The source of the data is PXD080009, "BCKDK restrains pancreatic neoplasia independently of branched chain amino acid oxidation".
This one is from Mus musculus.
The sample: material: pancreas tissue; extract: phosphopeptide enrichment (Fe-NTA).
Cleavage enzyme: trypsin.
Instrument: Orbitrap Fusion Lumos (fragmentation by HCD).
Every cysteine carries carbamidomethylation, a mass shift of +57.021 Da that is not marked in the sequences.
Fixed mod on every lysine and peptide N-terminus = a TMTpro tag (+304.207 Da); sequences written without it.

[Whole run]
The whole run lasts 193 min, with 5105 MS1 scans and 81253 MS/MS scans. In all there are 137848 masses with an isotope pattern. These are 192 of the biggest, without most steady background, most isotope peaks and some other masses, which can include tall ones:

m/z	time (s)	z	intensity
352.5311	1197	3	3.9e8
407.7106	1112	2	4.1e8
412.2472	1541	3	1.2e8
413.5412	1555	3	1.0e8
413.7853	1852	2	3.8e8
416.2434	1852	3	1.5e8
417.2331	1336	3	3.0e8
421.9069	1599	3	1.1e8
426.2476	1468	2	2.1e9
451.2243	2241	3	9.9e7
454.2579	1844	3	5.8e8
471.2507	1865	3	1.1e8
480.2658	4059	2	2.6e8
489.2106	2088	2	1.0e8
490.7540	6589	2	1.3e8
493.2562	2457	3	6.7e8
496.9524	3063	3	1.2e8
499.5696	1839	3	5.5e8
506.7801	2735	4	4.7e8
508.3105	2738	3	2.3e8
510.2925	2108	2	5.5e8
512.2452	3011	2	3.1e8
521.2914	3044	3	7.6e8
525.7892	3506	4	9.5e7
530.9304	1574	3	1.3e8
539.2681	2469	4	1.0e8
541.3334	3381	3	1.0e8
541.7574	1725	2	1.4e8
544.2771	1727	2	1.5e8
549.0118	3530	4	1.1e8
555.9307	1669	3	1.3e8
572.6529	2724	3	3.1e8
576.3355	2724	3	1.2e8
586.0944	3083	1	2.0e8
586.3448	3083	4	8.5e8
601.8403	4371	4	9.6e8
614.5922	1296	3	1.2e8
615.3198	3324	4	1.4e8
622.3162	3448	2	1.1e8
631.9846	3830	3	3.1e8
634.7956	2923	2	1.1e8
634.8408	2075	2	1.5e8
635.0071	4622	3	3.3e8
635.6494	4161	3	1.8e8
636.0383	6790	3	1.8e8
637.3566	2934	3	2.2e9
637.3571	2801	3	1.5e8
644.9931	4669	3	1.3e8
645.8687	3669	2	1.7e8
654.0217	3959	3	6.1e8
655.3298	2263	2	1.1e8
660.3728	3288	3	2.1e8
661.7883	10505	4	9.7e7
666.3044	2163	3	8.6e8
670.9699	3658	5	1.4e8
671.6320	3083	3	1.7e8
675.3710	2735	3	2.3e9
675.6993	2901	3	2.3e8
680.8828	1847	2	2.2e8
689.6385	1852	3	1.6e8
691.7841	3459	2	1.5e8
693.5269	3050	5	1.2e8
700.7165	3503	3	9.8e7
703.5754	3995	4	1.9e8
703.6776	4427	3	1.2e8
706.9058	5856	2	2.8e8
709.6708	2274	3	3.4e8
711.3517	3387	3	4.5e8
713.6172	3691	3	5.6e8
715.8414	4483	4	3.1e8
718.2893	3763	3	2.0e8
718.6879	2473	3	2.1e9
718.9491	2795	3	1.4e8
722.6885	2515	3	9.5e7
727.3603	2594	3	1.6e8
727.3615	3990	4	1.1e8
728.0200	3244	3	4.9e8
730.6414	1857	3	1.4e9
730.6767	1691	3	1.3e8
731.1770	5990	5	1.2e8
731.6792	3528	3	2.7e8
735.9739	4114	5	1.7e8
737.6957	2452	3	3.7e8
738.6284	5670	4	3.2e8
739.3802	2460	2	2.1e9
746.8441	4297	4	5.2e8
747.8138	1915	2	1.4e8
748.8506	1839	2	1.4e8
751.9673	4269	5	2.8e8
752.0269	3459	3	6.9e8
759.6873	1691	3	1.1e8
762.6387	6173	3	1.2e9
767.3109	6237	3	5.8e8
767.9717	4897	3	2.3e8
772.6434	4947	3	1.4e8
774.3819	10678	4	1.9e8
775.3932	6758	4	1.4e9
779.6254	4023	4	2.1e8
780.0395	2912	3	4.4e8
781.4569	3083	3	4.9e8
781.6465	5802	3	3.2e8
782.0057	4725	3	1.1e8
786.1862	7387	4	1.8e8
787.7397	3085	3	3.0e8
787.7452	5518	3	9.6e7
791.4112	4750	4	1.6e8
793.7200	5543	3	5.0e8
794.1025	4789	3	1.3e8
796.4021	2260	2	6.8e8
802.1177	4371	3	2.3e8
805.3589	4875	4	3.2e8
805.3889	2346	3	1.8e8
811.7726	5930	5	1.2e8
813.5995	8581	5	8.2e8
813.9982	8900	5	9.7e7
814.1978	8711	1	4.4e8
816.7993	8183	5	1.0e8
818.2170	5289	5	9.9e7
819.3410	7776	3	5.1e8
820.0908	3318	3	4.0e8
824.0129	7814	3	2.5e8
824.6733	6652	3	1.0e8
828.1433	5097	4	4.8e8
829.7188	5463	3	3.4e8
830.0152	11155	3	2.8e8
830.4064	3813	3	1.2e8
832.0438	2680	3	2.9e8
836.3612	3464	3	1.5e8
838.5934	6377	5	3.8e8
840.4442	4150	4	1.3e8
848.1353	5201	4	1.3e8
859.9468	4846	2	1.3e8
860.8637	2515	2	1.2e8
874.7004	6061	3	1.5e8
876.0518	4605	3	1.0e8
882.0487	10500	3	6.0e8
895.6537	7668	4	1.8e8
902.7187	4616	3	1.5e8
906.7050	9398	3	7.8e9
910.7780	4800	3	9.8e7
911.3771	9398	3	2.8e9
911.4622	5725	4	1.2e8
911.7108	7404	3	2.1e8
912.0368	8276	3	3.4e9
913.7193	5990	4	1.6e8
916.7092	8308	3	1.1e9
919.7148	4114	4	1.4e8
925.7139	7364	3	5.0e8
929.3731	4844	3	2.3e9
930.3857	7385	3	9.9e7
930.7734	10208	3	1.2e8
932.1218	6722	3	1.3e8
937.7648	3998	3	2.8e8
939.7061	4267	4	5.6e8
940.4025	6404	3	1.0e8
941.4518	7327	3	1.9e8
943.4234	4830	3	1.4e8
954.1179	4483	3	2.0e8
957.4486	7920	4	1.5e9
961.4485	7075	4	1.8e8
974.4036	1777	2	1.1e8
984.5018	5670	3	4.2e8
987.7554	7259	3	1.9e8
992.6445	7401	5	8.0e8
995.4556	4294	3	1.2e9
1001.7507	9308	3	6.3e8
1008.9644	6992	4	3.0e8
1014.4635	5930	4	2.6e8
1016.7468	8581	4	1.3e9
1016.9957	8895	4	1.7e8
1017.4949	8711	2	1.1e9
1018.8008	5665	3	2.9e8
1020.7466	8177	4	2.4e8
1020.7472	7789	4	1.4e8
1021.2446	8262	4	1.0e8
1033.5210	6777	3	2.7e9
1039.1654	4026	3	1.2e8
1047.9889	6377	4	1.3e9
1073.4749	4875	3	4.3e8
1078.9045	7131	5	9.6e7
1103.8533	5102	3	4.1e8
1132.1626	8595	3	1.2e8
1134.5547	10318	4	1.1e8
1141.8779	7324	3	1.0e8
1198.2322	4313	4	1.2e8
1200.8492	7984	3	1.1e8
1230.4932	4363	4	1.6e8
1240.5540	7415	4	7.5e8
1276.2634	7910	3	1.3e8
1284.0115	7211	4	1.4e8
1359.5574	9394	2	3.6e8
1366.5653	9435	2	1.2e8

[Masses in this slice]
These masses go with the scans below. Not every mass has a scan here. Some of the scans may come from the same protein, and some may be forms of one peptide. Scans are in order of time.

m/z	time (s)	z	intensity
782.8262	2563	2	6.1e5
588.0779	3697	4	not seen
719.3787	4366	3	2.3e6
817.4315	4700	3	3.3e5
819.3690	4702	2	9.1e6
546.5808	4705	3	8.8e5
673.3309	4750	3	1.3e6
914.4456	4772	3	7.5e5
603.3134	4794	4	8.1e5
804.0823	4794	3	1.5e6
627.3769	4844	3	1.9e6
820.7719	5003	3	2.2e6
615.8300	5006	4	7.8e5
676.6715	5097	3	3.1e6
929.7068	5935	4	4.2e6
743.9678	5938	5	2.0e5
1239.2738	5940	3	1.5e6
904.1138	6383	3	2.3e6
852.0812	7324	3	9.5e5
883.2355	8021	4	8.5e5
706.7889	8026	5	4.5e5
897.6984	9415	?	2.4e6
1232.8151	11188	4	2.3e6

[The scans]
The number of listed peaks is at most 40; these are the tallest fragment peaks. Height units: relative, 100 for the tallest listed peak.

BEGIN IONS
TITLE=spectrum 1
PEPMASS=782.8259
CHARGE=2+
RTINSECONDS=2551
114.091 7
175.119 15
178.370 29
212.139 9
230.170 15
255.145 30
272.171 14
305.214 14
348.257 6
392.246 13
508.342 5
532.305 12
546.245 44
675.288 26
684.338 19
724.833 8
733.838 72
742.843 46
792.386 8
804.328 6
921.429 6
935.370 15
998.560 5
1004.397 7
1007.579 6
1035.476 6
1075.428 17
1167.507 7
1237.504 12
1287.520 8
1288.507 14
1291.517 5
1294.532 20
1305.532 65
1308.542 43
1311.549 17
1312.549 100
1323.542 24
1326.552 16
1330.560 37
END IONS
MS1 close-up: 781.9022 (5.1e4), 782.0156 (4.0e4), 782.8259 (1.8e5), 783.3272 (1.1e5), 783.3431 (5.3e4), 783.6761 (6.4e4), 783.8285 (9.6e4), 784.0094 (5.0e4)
Annotation: 733.84 p-H3PO4^2+, 546.25 y(5), 255.15 y(2)-NH3, 675.29 y(6), 1075.43 y(10)-H3PO4, 935.37 y(8), 175.12 y(1), 305.21 intact tag, 272.17 y(2), 392.25 b(1), 532.31 b(3)-H3PO4, 792.39 b(5)-H3PO4, 1004.40 y(9)-H3PO4, 1035.48 b(8)-H3PO4, 921.43 b(6)-H3PO4, 804.33 y(7)
Rank 1: SAS(ph)MEEGGCPR - 0.99
Protein: Capping protein inhibiting regulator of actin like (Cracdl, E9Q3M9)

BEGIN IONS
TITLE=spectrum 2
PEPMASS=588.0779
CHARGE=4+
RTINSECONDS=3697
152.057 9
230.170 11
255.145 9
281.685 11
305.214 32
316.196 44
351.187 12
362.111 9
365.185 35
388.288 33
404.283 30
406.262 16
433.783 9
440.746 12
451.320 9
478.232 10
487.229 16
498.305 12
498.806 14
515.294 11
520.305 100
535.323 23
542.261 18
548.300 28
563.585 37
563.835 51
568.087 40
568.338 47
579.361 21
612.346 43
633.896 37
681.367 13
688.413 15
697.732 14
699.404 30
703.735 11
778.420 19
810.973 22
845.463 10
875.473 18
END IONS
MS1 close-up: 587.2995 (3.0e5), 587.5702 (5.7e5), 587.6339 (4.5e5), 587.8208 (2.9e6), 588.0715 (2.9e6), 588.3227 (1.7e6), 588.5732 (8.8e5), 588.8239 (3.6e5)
Annotation: 563.84 p-H3PO4^4+ M+1, 316.20 b(3)-H3PO4^2+, 563.59 p-H3PO4^4+, 633.90 y(9)^2+, 365.19 b(3)^2+, 305.21 intact tag, 810.97 y(12)^2+, 579.36 y(5), 542.26 b(6)^2+, 406.26 b(1), 281.69 b(2)^2+, 478.23 b(5)^2+, 255.15 y(2)-NH3
Rank 1: TRS(ph)PEQPGTKPPLPR - 0.90
Protein: Capping protein inhibiting regulator of actin like (Cracdl, E9Q3M9)

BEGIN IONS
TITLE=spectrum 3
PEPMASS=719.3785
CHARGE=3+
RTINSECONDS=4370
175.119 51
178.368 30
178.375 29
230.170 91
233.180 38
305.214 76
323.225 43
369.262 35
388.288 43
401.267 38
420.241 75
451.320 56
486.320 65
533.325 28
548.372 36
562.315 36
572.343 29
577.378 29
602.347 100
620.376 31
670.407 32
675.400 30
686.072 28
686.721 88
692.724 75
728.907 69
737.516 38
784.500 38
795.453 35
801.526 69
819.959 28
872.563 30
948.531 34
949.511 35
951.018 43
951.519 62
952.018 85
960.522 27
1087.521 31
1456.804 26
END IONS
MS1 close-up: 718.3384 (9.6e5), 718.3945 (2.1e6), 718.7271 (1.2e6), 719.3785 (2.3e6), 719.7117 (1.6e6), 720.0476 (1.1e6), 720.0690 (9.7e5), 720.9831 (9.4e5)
Annotation: 602.35 b(3)-H3PO4, 686.72 p-H3PO4^3+, 305.21 intact tag, 420.24 b(1), 728.91 y(11)^2+, 801.53 y(4), 486.32 y(6)^2+, 175.12 y(1), 784.50 y(4)-NH3, 401.27 y(4)^2+, 1087.52 b(8)-H3PO4, 872.56 y(5), 572.34 y(8)^2+, 819.96 y(13)-H3PO4^2+, 533.33 b(2), 1456.80 y(11)
Rank 1: DLS(ph)PSEGDVAPPKR - 0.99
Protein: Capping protein inhibiting regulator of actin like (Cracdl, E9Q3M9)

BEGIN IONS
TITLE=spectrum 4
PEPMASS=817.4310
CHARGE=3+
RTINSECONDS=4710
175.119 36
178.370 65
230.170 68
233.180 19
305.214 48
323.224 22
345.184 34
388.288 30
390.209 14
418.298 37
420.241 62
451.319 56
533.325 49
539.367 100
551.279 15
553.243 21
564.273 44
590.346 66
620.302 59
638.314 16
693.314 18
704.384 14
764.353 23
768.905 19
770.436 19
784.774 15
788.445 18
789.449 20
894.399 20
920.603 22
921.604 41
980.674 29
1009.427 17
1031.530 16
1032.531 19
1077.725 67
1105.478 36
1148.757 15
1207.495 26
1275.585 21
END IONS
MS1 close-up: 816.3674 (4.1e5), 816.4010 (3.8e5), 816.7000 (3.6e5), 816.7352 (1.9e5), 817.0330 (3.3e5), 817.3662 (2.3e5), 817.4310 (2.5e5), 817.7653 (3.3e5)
Annotation: 539.37 y(4)^2+, 1077.73 y(4), 420.24 b(1), 620.30 b(3)-H2O, 451.32 y(1), 305.21 intact tag, 1105.48 b(8)-H3PO4, 980.67 y(3), 1275.59 b(10)-H3PO4, 638.31 b(3), 551.28 b(2), 1148.76 y(5), 784.77 p-H3PO4^3+
Rank 1: DMSPS(ph)EGDVAPPKK - 0.60; else DMS(ph)PSEGDVAPPKK - 0.40
Protein: Capping protein inhibiting regulator of actin like (Cracdl, E9Q3M9)

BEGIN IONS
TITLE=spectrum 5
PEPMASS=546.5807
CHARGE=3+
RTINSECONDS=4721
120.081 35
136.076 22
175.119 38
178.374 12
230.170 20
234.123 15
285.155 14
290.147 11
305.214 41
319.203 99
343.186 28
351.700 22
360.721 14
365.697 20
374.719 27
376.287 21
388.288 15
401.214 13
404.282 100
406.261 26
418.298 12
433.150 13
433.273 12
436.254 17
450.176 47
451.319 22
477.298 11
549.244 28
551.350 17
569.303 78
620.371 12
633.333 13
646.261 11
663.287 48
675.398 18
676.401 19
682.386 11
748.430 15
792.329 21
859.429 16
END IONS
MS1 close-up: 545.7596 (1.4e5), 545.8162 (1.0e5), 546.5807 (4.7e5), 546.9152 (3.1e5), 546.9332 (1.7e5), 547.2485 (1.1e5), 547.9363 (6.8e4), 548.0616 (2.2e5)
Annotation: 404.28 b(1), 663.29 y(5), 450.18 y(3), 305.21 intact tag, 175.12 y(1), 120.08 imm F, 549.24 y(4), 792.33 y(6), 376.29 a(1), 551.35 b(2), 748.43 b(4)-H3PO4, 433.15 y(3)-NH3, 620.37 b(3)-H3PO4, 646.26 y(5)-NH3, 290.15 y(2)
Rank 1: VFS(ph)QENVCDR - 0.99
Protein: Capping protein inhibiting regulator of actin like (Cracdl, E9Q3M9)

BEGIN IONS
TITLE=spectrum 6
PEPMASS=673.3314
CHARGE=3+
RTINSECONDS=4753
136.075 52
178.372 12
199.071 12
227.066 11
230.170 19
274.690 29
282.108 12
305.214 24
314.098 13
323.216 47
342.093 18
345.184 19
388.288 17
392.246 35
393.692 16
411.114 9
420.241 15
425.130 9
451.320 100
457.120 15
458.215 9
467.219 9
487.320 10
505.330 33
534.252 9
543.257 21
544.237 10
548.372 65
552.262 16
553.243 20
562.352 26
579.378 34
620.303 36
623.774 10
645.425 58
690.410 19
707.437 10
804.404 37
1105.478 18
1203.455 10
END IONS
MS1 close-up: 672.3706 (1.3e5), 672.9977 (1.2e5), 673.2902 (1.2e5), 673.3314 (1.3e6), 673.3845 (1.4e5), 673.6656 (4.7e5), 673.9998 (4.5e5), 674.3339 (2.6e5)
Annotation: 451.32 y(1), 548.37 y(2), 645.43 y(3), 323.22 y(3)^2+, 620.30 b(3)-H3PO4, 392.25 a(1), 274.69 y(2)^2+, 305.21 intact tag, 1105.48 b(8)-H3PO4, 420.24 b(1), 1203.46 b(8)
Rank 1: DMS(ph)PSEGDVAPPK - 0.98
Protein: Capping protein inhibiting regulator of actin like (Cracdl, E9Q3M9)

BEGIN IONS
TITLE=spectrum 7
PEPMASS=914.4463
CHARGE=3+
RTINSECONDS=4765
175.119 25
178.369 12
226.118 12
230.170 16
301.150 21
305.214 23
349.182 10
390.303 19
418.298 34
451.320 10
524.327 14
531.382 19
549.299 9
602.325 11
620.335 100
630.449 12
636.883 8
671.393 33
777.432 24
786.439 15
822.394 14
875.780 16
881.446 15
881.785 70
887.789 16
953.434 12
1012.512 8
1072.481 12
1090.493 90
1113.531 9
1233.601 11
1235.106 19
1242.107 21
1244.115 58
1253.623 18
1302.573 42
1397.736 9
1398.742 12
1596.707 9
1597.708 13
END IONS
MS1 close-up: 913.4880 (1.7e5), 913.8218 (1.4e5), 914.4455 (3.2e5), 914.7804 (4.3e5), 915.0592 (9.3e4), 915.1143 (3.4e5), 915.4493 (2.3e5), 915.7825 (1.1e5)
Annotation: 620.34 y(6), 1090.49 y(10), 881.79 p-H3PO4^3+, 1302.57 y(12), 418.30 b(1), 671.39 b(10)-H3PO4^2+, 175.12 y(1), 777.43 b(12)-H3PO4^2+, 305.21 intact tag, 390.30 a(1), 531.38 b(2), 822.39 y(8), 524.33 b(7)^2+, 1597.71 y(15)-H3PO4 M+1, 226.12 internal PQ, 1072.48 y(10)-H2O, 630.45 b(3), 953.43 y(9), 602.33 y(6)-H2O, 349.18 y(3), 1596.71 y(15)-H3PO4, 1113.53 y(21)-H3PO4^2+, 549.30 y(5), 1012.51 b(16)-H3PO4^2+, 636.88 b(9)^2+
Rank 1: ILVSSSRPQS(ph)PDHMSDASISSR - 0.99
Protein: Capping protein inhibiting regulator of actin like (Cracdl, E9Q3M9)

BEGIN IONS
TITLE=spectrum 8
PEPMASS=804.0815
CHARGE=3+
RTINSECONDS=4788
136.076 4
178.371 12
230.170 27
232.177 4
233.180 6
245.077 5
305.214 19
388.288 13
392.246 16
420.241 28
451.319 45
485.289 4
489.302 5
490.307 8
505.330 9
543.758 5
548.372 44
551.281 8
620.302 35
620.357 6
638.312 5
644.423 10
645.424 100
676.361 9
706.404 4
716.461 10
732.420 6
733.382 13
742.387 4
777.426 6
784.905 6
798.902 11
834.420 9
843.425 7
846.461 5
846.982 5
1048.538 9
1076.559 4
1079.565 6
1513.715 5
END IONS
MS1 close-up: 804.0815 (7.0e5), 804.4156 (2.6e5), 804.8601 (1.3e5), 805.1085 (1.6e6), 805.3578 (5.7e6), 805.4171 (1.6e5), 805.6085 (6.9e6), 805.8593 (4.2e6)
Annotation: 645.42 y(3), 451.32 y(1), 548.37 y(2), 620.30 b(3)-H3PO4, 420.24 b(1), 305.21 intact tag, 392.25 a(1), 733.38 b(8)-H3PO4^2+, 798.90 b(9)-H3PO4^2+, 716.46 y(4), 676.36 b(7)-H3PO4^2+, 834.42 b(10)-H3PO4^2+, 551.28 b(2), 732.42 internal PSKD, 846.98 y(10)^2+, 846.46 internal PSKDN
Rank 1: DMS(ph)PSKDNMAPPK - 0.90; else DMSPS(ph)KDNMAPPK - 0.10
Protein: Capping protein inhibiting regulator of actin like (Cracdl, E9Q3M9)

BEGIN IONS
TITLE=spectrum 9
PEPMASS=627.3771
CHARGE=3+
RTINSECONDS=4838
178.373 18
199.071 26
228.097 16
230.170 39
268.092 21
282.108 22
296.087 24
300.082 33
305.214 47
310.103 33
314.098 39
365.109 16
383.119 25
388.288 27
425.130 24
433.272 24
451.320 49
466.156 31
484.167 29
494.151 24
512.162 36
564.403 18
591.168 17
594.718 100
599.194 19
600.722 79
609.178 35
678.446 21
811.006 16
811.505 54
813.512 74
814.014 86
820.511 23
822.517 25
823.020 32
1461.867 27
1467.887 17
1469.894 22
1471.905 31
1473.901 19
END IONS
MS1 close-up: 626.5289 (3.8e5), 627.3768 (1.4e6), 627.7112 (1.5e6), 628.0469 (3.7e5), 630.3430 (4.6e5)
Annotation: 594.72 p-H3PO4^3+, 451.32 y(1), 305.21 intact tag, 433.27 b(1), 678.45 y(3), 564.40 y(2)
Rank 1: QGS(ph)KLNLK - 0.99
Protein: Capping protein inhibiting regulator of actin like (Cracdl, E9Q3M9)

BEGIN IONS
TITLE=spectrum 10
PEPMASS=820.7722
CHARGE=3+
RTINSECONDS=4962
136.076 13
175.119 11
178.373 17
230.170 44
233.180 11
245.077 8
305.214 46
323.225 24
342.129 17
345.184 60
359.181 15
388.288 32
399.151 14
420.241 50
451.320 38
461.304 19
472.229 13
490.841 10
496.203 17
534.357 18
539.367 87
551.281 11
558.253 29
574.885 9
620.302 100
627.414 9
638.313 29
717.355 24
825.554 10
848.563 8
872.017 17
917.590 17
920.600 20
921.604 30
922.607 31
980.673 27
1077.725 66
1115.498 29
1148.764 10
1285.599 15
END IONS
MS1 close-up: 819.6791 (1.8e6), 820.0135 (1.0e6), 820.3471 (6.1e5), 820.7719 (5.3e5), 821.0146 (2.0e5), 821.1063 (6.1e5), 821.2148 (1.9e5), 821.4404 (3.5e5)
Annotation: 620.30 b(3)-H3PO4, 539.37 y(4)^2+, 1077.73 y(4), 420.24 b(1), 305.21 intact tag, 451.32 y(1), 1115.50 b(8)-H3PO4, 980.67 y(3), 717.36 b(4)-H3PO4, 496.20 internal PPEGD, 872.02 y(11)^2+, 1285.60 b(10)-H3PO4, 399.15 internal PEGD, 551.28 b(2), 490.84 y(3)^2+, 1148.76 y(5), 627.41 internal PPK, 574.89 y(5)^2+
Rank 1: DMS(ph)PPEGDVAPPKK - 0.99
Protein: Capping protein inhibiting regulator of actin like (Cracdl, E9Q3M9)

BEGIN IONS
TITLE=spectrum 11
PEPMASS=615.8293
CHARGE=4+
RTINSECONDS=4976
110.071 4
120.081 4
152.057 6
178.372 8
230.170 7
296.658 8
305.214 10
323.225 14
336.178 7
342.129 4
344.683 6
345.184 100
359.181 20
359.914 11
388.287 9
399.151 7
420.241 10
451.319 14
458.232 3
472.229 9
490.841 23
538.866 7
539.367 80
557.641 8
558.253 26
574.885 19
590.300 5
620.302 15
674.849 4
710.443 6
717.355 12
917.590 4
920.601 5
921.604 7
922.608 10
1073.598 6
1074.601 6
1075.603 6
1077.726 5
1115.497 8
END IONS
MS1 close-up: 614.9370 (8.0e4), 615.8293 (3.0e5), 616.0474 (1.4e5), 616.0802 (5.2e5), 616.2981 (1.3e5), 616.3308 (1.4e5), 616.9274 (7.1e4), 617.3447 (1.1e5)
Same neutral mass as scan 10, at another charge and at about the same time. Shared peaks include scan 10's b(1), y(1), y(3)^2+, y(4), y(4)^2+ and y(5)^2+.
Annotation: 539.37 y(4)^2+, 490.84 y(3)^2+, 574.89 y(5)^2+, 620.30 b(3)-H3PO4, 451.32 y(1), 717.36 b(4)-H3PO4, 359.91 y(4)^3+, 305.21 intact tag, 420.24 b(1), 1115.50 b(8)-H3PO4, 399.15 internal PEGD, 710.44 y(8)^2+, 1077.73 y(4)
Rank 1: DMS(ph)PPEGDVAPPKK - 0.99
Protein: Capping protein inhibiting regulator of actin like (Cracdl, E9Q3M9)

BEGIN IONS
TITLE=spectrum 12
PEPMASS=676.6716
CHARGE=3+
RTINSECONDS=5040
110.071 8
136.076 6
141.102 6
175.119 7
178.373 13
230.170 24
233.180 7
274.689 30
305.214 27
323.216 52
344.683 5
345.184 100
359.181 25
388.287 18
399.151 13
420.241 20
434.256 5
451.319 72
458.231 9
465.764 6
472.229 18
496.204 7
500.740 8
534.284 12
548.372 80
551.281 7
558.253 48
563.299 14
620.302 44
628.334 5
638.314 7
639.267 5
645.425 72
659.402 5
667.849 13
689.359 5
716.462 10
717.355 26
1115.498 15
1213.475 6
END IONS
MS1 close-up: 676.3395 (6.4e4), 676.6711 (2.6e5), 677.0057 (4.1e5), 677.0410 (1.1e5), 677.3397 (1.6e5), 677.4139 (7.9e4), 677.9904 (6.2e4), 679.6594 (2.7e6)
Compared with scan 11, the neutral mass is about 432.30 Da lighter. Shared peaks include that scan's b(1) and y(1). Shifted by that mass, divided by the ion's charge: scan 11's y(3)^2+ to 274.69 (y(2)^2+ here), y(4) to 645.43 (y(3) here), y(4)^2+ to 323.22 (y(3)^2+ here).
Annotation: 548.37 y(2), 645.43 y(3), 451.32 y(1), 323.22 y(3)^2+, 620.30 b(3)-H3PO4, 274.69 y(2)^2+, 305.21 intact tag, 717.36 b(4)-H3PO4, 420.24 b(1), 1115.50 b(8)-H3PO4, 399.15 internal PEGD, 716.46 y(4), 496.20 internal PPEGD, 551.28 b(2), 1213.48 b(8)
Rank 1: DMS(ph)PPEGDVAPPK - 0.99
Protein: Capping protein inhibiting regulator of actin like (Cracdl, E9Q3M9)

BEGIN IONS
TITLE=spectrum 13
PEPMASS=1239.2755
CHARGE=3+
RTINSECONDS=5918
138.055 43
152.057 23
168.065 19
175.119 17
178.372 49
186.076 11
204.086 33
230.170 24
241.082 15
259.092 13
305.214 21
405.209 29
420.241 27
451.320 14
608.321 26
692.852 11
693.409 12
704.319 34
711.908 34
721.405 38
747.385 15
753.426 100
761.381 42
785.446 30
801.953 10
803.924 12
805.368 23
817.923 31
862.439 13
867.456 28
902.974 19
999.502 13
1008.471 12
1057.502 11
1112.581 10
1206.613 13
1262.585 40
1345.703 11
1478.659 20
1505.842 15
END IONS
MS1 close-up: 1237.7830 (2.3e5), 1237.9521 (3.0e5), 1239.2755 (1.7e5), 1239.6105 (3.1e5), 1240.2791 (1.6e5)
Annotation: 753.43 b(9)-H3PO4^2+, 1262.59 y(11), 721.41 b(4), 704.32 y(6), 711.91 b(8)^2+, 405.21 y(3), 420.24 b(1), 608.32 b(3), 805.37 y(7), 305.21 intact tag, 1478.66 y(13), 175.12 y(1), 1505.84 b(9)-H3PO4, 1206.61 p-H3PO4^3+, 1008.47 y(18)^2+, 693.41 a(4), 801.95 b(10)-H3PO4^2+
Rank 1: DTSLPKGDT(ph)PPPETITDTNLETPSDTER - 0.90
Protein: Capping protein inhibiting regulator of actin like (Cracdl, E9Q3M9)

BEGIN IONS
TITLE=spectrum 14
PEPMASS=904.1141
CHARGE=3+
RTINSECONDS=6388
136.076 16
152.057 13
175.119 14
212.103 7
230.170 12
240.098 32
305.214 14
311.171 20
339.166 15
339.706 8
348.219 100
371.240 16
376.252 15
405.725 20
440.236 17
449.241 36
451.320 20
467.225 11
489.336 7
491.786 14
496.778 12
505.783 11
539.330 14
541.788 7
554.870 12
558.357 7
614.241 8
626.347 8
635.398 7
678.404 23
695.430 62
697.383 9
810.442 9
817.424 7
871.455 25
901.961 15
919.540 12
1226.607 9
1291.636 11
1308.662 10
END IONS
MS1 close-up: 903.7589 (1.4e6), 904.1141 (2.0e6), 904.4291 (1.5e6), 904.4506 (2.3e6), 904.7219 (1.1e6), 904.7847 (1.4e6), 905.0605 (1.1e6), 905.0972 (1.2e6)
Annotation: 348.22 y(6)^2+, 695.43 y(6), 449.24 b(6)-H3PO4^2+, 871.46 p-H3PO4^3+, 678.40 y(6)-NH3, 371.24 y(3), 376.25 b(1), 901.96 y(16)^2+, 175.12 y(1), 305.21 intact tag, 505.78 b(7)-H3PO4^2+, 1291.64 y(12)-NH3, 1308.66 y(12), 614.24 internal PESGQD, 339.71 y(6)-NH3^2+, 558.36 b(3)-H3PO4, 541.79 y(10)^2+, 489.34 b(2)
Rank 1: ALS(ph)HDSIFFPESGQDPARPVR - 0.99
Protein: Capping protein inhibiting regulator of actin like (Cracdl, E9Q3M9)

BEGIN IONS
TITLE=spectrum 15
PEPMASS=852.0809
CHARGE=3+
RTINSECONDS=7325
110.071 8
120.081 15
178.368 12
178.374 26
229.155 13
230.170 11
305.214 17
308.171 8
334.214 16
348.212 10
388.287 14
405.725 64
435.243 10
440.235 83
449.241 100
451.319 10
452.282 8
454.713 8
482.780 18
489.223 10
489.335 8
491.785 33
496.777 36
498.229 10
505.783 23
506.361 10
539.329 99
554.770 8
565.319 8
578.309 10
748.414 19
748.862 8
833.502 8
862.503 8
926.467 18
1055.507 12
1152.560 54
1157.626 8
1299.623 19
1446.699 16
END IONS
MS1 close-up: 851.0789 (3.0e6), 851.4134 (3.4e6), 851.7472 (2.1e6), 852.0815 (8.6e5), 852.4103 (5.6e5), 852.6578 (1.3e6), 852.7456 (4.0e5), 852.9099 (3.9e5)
Against scan 14, this peptide measures about 156.10 Da lighter. The peaks in common include scan 14's b(2). Moved by the same mass: that scan's y(6) to 539.33 (y(5) here), y(12) to 1152.56 (y(11) here).
Annotation: 449.24 b(6)-H3PO4^2+, 539.33 y(5), 405.73 b(5)-H3PO4^2+, 1152.56 y(11), 505.78 b(7)-H3PO4^2+, 1299.62 y(12), 926.47 y(9), 305.21 intact tag, 1446.70 y(13), 120.08 imm F, 1055.51 y(10), 498.23 b(6)^2+, 489.22 b(6)-H2O^2+, 348.21 b(4)-H3PO4^2+, 489.34 b(2), 1157.63 b(8)-H3PO4, 110.07 imm H, 454.71 b(5)^2+, 554.77 b(7)^2+
Rank 1: ALS(ph)HDSIFFPESGQDPARPV - 0.99
Protein: Capping protein inhibiting regulator of actin like (Cracdl, E9Q3M9)

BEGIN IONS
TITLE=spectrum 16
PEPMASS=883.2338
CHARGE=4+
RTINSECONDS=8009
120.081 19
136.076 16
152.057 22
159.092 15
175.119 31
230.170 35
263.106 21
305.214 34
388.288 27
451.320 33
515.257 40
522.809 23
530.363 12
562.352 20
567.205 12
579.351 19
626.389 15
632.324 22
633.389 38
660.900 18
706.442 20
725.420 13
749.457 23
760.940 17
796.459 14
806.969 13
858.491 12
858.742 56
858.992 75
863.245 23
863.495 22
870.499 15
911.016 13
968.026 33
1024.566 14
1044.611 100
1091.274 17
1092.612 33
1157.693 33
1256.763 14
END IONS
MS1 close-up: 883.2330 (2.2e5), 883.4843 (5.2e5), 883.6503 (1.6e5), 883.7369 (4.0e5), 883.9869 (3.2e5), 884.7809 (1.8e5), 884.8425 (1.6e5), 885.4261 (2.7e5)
Annotation: 1044.61 y(6), 858.99 p-H3PO4^4+ M+1, 858.74 p-H3PO4^4+, 515.26 y(4), 633.39 b(4), 305.21 intact tag, 968.03 b(13)-H3PO4^2+, 1157.69 y(7), 175.12 y(1), 749.46 y(10)^2+, 522.81 y(6)^2+, 562.35 b(3), 579.35 y(7)^2+, 660.90 b(7)-H3PO4^2+, 760.94 b(9)-H3PO4^2+, 626.39 b(6)^2+, 870.50 internal PKPQD, 159.09 imm W, 1256.76 y(8), 1024.57 b(14)-H3PO4^2+, 796.46 b(10)-H3PO4^2+, 806.97 y(11)^2+, 725.42 b(8)-H3PO4^2+, 530.36 internal PK
Rank 1: SGLAWKS(ph)EAALDDLQVLPKPQDR - 0.99
Protein: Capping protein inhibiting regulator of actin like (Cracdl, E9Q3M9)

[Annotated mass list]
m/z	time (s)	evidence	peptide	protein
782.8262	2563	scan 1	SAS(ph)MEEGGCPR	Cracdl
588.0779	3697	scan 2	TRS(ph)PEQPGTKPPLPR	Cracdl
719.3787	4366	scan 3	DLS(ph)PSEGDVAPPKR	Cracdl
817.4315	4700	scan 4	DMSPS(ph)EGDVAPPKK (site uncertain)	Cracdl
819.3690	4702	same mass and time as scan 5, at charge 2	VFS(ph)QENVCDR	Cracdl
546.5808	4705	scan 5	VFS(ph)QENVCDR	Cracdl
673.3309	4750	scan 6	DMS(ph)PSEGDVAPPK	Cracdl
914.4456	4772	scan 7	ILVSSSRPQS(ph)PDHMSDASISSR	Cracdl
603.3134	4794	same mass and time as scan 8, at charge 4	DMS(ph)PSKDNMAPPK (site uncertain)	Cracdl
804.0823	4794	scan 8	DMS(ph)PSKDNMAPPK (site uncertain)	Cracdl
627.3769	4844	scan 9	QGS(ph)KLNLK	Cracdl
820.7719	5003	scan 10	DMS(ph)PPEGDVAPPKK	Cracdl
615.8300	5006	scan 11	DMS(ph)PPEGDVAPPKK	Cracdl
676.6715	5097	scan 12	DMS(ph)PPEGDVAPPK	Cracdl
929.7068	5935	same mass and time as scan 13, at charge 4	DTSLPKGDT(ph)PPPETITDTNLETPSDTER	Cracdl
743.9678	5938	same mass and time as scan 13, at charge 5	DTSLPKGDT(ph)PPPETITDTNLETPSDTER	Cracdl
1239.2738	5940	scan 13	DTSLPKGDT(ph)PPPETITDTNLETPSDTER	Cracdl
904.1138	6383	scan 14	ALS(ph)HDSIFFPESGQDPARPVR	Cracdl
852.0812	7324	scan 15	ALS(ph)HDSIFFPESGQDPARPV	Cracdl
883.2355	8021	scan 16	SGLAWKS(ph)EAALDDLQVLPKPQDR	Cracdl
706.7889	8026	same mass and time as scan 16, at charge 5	SGLAWKS(ph)EAALDDLQVLPKPQDR	Cracdl
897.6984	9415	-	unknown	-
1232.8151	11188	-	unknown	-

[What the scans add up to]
- Scans 1, 2, 3, 4, 5, 6, 7, 8, 9, 10, 11, 12, 13, 14, 15 and 16: 15 peptides of Capping protein inhibiting regulator of actin like (Cracdl, E9Q3M9). These scans cover residues 90-120, 180-201, 323-333, 463-475, 505-518, 568-581, 610-623, 652-679, 822-844, 959-973 and 1108-1115 of its 1175 residues.